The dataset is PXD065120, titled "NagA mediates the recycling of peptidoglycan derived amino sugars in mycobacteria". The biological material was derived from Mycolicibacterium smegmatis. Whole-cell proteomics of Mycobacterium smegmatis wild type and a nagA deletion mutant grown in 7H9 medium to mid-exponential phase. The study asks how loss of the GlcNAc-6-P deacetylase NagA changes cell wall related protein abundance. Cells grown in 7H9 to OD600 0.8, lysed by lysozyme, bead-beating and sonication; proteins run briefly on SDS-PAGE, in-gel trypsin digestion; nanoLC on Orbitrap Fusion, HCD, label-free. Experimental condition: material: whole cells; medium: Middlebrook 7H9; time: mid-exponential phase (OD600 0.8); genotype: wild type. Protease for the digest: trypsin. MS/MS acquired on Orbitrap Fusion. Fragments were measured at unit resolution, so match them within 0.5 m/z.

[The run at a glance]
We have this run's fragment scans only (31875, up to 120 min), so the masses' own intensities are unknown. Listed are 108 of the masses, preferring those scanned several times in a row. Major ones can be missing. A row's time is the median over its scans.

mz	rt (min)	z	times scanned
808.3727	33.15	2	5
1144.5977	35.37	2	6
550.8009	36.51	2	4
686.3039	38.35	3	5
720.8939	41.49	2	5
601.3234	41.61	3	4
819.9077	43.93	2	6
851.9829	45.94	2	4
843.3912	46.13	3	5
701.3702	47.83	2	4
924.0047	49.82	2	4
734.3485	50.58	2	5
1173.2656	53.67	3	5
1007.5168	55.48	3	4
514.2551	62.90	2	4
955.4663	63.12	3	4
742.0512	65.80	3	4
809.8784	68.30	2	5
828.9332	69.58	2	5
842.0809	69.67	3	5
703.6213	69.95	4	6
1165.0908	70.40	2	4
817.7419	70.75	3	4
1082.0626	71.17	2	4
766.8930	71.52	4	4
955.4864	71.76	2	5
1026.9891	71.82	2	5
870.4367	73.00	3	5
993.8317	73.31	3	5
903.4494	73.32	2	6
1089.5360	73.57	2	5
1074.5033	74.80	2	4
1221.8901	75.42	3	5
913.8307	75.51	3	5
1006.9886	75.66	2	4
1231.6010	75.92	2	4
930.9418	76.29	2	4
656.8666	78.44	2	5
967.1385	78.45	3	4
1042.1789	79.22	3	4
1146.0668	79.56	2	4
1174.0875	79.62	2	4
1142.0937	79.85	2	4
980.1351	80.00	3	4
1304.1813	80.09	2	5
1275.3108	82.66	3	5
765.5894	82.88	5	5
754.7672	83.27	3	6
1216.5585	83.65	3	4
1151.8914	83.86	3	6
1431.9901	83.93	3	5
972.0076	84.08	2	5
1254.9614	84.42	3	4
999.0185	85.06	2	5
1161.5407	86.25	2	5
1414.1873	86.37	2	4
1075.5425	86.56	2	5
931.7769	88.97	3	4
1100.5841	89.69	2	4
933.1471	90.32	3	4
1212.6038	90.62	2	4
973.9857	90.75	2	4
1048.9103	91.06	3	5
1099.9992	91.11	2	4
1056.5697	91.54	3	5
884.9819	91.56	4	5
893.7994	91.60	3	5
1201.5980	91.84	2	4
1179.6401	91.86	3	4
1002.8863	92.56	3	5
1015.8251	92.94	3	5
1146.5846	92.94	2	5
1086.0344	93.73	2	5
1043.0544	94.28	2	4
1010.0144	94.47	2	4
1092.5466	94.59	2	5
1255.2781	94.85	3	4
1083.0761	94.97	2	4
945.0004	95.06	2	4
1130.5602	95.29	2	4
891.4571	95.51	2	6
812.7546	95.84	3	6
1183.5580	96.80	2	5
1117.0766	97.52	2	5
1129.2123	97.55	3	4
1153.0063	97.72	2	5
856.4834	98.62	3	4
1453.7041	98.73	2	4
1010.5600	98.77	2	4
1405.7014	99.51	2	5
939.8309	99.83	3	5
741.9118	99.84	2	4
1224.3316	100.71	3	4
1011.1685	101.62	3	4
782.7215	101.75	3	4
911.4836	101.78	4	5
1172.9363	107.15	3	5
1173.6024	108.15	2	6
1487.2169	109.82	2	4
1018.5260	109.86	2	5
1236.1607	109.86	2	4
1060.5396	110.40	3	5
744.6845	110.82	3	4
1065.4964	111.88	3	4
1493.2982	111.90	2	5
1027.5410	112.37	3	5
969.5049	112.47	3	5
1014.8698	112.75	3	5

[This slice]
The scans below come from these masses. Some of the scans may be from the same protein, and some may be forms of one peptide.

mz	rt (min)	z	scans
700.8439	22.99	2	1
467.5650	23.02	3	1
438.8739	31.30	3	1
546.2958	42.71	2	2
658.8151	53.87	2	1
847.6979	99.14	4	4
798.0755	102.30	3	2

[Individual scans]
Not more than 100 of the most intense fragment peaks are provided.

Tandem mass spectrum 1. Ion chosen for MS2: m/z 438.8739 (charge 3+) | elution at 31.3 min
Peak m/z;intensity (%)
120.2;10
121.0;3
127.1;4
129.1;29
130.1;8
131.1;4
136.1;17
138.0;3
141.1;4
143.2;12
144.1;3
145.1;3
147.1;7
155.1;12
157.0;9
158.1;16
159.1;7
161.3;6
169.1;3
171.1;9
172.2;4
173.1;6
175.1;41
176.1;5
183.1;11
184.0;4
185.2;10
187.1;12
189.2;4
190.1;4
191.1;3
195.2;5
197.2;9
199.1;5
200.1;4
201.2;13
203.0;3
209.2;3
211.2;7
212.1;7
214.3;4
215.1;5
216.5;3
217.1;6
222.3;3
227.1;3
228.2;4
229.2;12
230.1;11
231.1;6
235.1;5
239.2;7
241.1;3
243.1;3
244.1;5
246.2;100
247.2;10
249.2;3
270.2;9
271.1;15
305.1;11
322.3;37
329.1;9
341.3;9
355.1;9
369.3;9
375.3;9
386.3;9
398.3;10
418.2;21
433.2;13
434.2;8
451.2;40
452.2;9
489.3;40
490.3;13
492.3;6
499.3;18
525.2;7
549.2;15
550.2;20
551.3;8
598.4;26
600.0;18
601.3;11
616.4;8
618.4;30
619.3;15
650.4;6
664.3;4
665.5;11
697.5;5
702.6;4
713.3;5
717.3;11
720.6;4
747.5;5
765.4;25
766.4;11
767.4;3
Sequences that fit:
1) GGRYDTDVEFR - 99%
Source protein: Acyl-CoA thioesterase (MSMEI_6047, I7FUC6)
Identified fragments:
120.2  immonium F
158.1  y(1)-NH3+
175.1  y(1)+
243.1  a(3)+
271.1  b(3)+
305.1  y(2)-NH3+
322.3  y(2)+
451.2  y(3)+
452.2  y(3)+ isotope
549.2  b(5)+
550.2  y(4)+
551.3  y(4)+ isotope
765.4  b(7)+

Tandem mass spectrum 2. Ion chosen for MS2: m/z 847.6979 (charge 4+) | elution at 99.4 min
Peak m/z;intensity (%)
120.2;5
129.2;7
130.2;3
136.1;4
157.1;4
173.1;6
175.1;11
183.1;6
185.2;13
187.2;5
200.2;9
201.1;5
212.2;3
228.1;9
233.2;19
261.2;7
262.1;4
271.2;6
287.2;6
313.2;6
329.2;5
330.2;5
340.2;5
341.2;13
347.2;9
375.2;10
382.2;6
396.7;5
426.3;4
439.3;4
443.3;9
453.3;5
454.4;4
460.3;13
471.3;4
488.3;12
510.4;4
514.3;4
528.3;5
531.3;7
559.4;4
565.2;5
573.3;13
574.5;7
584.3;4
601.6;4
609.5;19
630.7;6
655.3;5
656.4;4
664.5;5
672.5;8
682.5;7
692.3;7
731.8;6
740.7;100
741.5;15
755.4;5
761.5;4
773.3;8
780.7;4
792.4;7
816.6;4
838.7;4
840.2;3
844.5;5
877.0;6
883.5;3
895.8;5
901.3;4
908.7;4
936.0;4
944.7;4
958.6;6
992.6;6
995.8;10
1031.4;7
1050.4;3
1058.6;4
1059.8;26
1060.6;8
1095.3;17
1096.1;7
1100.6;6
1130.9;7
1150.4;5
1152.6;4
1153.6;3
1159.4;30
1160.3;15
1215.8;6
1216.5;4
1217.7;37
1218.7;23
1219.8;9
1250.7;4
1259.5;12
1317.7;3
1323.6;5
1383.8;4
Sequences that fit:
1) LFGGLIAAQSLGAAGATVDDDKVPQSLHAYFVR - 99%
Source protein: Acyl-CoA thioesterase (MSMEI_6047, I7FUC6)
Identified fragments:
120.2  immonium F
136.1  immonium Y
157.1  y(1)-H2O+
175.1  y(1)+
233.2  a(2)+
261.2  b(2)+
347.2  a(4)+
375.2  b(4)+
460.3  a(5)+
488.3  b(5)+
584.3  y(4)+
609.5  y(10)++
655.3  y(5)+
672.5  b(7)+
773.3  y(22)+++
792.4  y(6)+
958.6  b(10)+
992.6  y(8)+
995.8  y(17)++
1059.8  y(19)++
1095.3  y(20)++
1159.4  y(22)++
1215.8  y(23)++
1217.7  y(10)+
1218.7  y(10)+ isotope
1259.5  y(24)++

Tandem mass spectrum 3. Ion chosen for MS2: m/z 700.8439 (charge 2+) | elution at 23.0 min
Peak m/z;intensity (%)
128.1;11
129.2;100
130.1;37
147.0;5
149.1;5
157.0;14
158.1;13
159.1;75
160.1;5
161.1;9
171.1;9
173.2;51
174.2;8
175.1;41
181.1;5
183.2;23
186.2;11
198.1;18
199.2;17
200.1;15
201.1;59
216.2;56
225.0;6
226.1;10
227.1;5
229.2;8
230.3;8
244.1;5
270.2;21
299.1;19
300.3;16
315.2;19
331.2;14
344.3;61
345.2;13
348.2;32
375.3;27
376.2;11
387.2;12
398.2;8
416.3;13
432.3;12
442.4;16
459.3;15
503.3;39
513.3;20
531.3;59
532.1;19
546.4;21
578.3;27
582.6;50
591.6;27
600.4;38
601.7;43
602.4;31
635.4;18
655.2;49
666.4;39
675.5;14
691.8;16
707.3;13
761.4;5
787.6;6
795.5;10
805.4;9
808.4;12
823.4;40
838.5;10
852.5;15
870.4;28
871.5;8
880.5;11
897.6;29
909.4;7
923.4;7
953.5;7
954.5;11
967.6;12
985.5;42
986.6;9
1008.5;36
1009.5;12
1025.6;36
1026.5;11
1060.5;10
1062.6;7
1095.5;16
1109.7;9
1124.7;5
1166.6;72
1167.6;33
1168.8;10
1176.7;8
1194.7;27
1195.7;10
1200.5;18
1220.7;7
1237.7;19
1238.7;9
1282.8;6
Sequences that fit:
1) YDTDVEFRVTR - 90%
Source protein: Acyl-CoA thioesterase (MSMEI_6047, I7FUC6)
Identified fragments:
175.1  y(1)+
375.3  y(3)+
513.3  y(4)-H2O+
531.3  y(4)+
691.8  precursor-H2O++
852.5  b(7)-H2O+
870.4  b(7)+
871.5  b(7)+ isotope
1008.5  b(8)-H2O+
1009.5  b(8)-H2O+ isotope
1220.7  y(10)-NH3+
1237.7  y(10)+
1238.7  y(10)+ isotope

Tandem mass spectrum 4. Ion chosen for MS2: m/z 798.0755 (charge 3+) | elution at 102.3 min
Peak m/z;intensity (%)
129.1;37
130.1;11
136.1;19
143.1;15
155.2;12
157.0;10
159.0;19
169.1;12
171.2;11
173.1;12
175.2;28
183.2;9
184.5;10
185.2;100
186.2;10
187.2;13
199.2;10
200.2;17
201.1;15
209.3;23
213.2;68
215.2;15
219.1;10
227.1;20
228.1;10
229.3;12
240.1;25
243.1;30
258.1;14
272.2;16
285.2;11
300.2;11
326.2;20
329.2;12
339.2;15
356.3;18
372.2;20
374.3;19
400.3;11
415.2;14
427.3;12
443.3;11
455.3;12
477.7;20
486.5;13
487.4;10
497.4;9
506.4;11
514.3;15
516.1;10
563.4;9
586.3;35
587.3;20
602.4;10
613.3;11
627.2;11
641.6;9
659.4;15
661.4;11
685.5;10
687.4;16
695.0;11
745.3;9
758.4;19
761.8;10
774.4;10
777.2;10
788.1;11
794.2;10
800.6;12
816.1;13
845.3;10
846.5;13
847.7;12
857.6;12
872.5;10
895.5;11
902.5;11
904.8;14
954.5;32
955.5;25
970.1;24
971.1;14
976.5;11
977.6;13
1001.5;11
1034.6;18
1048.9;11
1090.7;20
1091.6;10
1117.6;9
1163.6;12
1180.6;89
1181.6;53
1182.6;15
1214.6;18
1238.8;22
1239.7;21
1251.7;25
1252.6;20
Sequences that fit:
1) VILEMIASFHAPEPGVDWQPR - 99%
Source protein: Acyl-CoA thioesterase (MSMEI_6047, I7FUC6)
Identified fragments:
159.0  immonium W
175.2  y(1)+
185.2  a(2)+
213.2  b(2)+
272.2  y(2)+
326.2  b(3)+
400.3  y(3)+
427.3  a(4)+
455.3  b(4)+
586.3  y(4)+ or b(5)+
695.0  y(12)++
846.5  b(16)++
857.6  b(8)+ or y(7)+
954.5  y(8)+
955.5  y(8)+ isotope
1090.7  y(19)++
1180.6  y(10)+
1181.6  y(10)+ isotope
1251.7  y(11)+
1252.6  y(11)+ isotope

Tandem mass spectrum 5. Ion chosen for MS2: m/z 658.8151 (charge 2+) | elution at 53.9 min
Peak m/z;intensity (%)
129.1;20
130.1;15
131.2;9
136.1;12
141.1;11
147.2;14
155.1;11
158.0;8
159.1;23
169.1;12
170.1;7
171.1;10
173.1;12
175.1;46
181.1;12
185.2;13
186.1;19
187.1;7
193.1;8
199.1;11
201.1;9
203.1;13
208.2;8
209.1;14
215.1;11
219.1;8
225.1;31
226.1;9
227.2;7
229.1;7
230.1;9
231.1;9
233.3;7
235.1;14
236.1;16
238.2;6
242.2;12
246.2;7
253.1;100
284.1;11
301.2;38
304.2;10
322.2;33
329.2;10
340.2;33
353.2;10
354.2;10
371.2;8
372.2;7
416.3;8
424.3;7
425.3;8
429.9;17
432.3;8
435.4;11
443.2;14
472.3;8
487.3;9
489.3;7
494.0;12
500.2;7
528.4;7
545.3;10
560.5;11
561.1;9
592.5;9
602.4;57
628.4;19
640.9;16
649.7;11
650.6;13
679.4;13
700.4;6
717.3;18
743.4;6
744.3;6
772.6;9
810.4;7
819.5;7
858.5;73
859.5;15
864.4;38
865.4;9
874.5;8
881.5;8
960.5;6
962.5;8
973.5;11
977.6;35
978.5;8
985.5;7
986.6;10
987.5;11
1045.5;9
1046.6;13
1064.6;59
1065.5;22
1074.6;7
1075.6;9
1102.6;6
Sequences that fit:
1) DHSLFDGLQER - 99%
Source protein: PfkB (MSMEI_4529, I7FQH6)
Identified fragments:
158.0  y(1)-NH3+
175.1  y(1)+
225.1  a(2)+
235.1  b(2)-H2O+
253.1  b(2)+
304.2  y(2)+
322.2  b(3)-H2O+
340.2  b(3)+
425.3  a(4)+
432.3  y(3)+
489.3  y(8)++
545.3  y(4)+
602.4  y(5)+
649.7  precursor-H2O++
700.4  y(6)-NH3+
717.3  y(6)+
744.3  a(7)+
864.4  y(7)+
865.4  y(7)+ isotope
960.5  y(8)-NH3+
977.6  y(8)+
978.5  y(8)+ isotope
985.5  a(9)+
1046.6  y(9)-H2O+
1064.6  y(9)+
1065.5  y(9)+ isotope

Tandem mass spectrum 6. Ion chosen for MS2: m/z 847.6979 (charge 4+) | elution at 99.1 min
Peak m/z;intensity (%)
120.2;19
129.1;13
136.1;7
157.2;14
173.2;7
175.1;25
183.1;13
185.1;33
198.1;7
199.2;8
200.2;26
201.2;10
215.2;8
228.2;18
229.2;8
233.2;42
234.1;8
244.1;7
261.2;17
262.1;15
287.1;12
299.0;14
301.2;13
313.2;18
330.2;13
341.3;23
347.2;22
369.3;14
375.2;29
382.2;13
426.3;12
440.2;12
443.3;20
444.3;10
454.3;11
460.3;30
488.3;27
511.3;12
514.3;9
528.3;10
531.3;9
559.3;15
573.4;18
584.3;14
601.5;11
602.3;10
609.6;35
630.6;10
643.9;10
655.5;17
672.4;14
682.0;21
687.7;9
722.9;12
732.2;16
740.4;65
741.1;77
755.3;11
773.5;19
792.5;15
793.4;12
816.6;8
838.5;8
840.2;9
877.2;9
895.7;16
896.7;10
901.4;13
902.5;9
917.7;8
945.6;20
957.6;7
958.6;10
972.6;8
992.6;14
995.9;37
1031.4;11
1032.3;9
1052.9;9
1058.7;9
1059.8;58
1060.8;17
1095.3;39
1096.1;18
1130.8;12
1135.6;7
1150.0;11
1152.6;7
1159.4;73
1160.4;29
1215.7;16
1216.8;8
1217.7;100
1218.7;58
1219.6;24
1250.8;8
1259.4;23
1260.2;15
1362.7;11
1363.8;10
Same precursor as scan 2 and at about the same time. Recurring here: that scan's y(10)+, y(10)++, y(17)++, y(19)++, y(20)++, y(22)++, y(23)++ and y(24)++.
Sequences that fit:
1) LFGGLIAAQSLGAAGATVDDDKVPQSLHAYFVR - 99%
Source protein: Acyl-CoA thioesterase (MSMEI_6047, I7FUC6)
Identified fragments:
120.2  immonium F
136.1  immonium Y
157.2  y(1)-H2O+
175.1  y(1)+
233.2  a(2)+
261.2  b(2)+
375.2  b(4)+
488.3  b(5)+
584.3  y(4)+
601.5  b(6)+
609.6  y(10)++
630.6  y(16)+++
655.5  y(5)+
672.4  b(7)+
792.5  y(6)+
958.6  b(10)+
972.6  b(21)++
992.6  y(8)+
995.9  y(17)++
1031.4  y(18)++
1059.8  y(19)++
1095.3  y(20)++
1130.8  y(21)++
1159.4  y(22)++
1215.7  y(23)++
1217.7  y(10)+
1218.7  y(10)+ isotope
1259.4  y(24)++

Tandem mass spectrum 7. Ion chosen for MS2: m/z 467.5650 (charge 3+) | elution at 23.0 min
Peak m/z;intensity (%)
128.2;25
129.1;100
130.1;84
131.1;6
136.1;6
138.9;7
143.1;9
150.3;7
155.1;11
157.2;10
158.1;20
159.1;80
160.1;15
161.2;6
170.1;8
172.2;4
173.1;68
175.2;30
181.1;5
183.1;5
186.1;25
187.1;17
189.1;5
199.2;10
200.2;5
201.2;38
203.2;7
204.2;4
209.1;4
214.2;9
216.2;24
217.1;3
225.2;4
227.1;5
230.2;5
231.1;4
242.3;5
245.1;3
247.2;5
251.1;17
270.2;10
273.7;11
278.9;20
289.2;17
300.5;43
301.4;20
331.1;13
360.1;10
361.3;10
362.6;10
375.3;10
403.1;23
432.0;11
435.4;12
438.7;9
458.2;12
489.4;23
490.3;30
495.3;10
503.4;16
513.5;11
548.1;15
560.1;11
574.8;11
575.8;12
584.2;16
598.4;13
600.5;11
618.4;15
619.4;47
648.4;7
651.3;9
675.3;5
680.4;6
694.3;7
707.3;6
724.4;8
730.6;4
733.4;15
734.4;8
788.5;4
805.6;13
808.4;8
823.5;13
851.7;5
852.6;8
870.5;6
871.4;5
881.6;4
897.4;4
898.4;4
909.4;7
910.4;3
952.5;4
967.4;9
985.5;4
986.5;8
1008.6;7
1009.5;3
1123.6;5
The same neutral mass as scan 3, in a different charge state and at about the same time. Recurring here: that scan's b(7)+, y(1)+ and y(3)+.
Sequences that fit:
1) YDTDVEFRVTR - 98%
Source protein: Acyl-CoA thioesterase (MSMEI_6047, I7FUC6)
Identified fragments:
157.2  y(1)-H2O+
158.1  y(1)-NH3+
175.2  y(1)+
251.1  a(2)+
278.9  b(2)+
375.3  y(3)+
495.3  b(4)+
619.4  y(10)++
870.5  b(7)+

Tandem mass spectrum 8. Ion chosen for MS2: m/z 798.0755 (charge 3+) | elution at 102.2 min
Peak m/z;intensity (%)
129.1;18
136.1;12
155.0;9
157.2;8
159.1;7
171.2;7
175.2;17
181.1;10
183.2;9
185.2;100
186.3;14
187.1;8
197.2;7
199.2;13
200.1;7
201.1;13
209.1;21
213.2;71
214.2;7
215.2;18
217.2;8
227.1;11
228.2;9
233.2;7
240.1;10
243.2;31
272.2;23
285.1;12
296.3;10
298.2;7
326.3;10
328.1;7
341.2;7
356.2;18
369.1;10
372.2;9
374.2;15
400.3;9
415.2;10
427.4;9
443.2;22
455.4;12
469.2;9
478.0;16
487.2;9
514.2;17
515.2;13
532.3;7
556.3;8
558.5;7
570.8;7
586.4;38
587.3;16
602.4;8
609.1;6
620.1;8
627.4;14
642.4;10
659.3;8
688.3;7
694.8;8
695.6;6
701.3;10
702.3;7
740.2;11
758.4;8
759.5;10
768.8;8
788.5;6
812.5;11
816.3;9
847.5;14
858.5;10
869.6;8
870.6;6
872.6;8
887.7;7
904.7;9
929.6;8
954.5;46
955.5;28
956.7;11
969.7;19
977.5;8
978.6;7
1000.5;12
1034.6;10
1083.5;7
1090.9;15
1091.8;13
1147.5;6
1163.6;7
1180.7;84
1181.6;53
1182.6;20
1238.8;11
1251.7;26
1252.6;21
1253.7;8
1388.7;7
Same precursor as scan 4 and at about the same time. The peaks in common include scan 4's y(1)+, y(2)+, y(3)+, y(8)+, y(10)+, y(11)+, y(12)++ and y(19)++.
Sequences that fit:
1) VILEMIASFHAPEPGVDWQPR - 99%
Source protein: Acyl-CoA thioesterase (MSMEI_6047, I7FUC6)
Identified fragments:
157.2  y(1)-H2O+
159.1  immonium W
175.2  y(1)+
185.2  a(2)+
213.2  b(2)+
272.2  y(2)+
326.3  b(3)+
400.3  y(3)+
427.4  a(4)+
455.4  b(4)+
478.0  y(8)++
558.5  a(5)+
586.4  b(5)+ or y(4)+
694.8  y(12)++
701.3  y(5)+
768.8  b(14)++ or y(13)++
847.5  y(15)++
954.5  y(8)+
955.5  y(8)+ isotope
969.7  y(17)++
1083.5  y(9)+
1090.9  y(19)++
1163.6  y(10)-NH3+
1180.7  y(10)+
1181.6  y(10)+ isotope
1251.7  y(11)+
1252.6  y(11)+ isotope
1388.7  y(12)+

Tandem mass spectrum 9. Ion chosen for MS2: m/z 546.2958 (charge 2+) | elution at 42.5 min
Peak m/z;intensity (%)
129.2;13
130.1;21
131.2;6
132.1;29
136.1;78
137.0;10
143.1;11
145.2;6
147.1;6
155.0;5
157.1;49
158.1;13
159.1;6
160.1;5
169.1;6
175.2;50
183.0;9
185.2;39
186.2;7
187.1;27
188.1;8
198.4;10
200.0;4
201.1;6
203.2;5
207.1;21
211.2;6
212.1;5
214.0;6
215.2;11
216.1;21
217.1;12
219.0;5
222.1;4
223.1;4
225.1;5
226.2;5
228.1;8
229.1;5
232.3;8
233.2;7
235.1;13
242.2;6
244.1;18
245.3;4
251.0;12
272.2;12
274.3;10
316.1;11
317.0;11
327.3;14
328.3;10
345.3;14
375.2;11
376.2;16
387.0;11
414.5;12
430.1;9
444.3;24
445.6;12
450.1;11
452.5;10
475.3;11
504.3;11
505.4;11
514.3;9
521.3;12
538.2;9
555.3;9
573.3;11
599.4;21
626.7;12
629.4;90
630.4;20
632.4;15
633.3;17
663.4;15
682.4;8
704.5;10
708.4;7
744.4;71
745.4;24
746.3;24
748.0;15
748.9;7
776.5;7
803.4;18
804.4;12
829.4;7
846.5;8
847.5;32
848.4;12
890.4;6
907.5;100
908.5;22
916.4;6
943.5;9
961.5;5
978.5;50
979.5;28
Sequences that fit:
1) IAYDGQGLVR - 99%
Source protein: PfkB (MSMEI_4529, I7FQH6)
Identified fragments:
136.1  immonium Y
157.1  a(2)+ or y(1)-H2O+
175.2  y(1)+
185.2  b(2)+
274.3  y(2)+
444.3  y(4)+
555.3  y(5)-NH3+
629.4  y(6)+
630.4  y(6)+ isotope
744.4  y(7)+
745.4  y(7)+ isotope
890.4  y(8)-NH3+
907.5  y(8)+
908.5  y(8)+ isotope
961.5  y(9)-NH3+
978.5  y(9)+
979.5  y(9)+ isotope

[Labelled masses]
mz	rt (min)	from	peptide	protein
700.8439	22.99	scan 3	YDTDVEFRVTR	Acyl-CoA thioesterase (I7FUC6)
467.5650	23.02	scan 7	YDTDVEFRVTR	Acyl-CoA thioesterase (I7FUC6)
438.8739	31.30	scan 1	GGRYDTDVEFR	Acyl-CoA thioesterase (I7FUC6)
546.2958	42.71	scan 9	IAYDGQGLVR	PfkB (I7FQH6)
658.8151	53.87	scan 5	DHSLFDGLQER	PfkB (I7FQH6)
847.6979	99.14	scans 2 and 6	LFGGLIAAQSLGAAGATVDDDKVPQSLHAYFVR	Acyl-CoA thioesterase (I7FUC6)
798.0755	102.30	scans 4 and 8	VILEMIASFHAPEPGVDWQPR	Acyl-CoA thioesterase (I7FUC6)

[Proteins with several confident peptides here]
- Scans 1, 2, 3, 4, 6, 7 and 8: 4 peptides of Acyl-CoA thioesterase (MSMEI_6047, I7FUC6). These scans cover residues 33-79 and 99-119 of its 265 residues.
- Scans 5 and 9: 2 peptides of PfkB (MSMEI_4529, I7FQH6). These scans cover residues 97-107 and 184-193 of its 324 residues.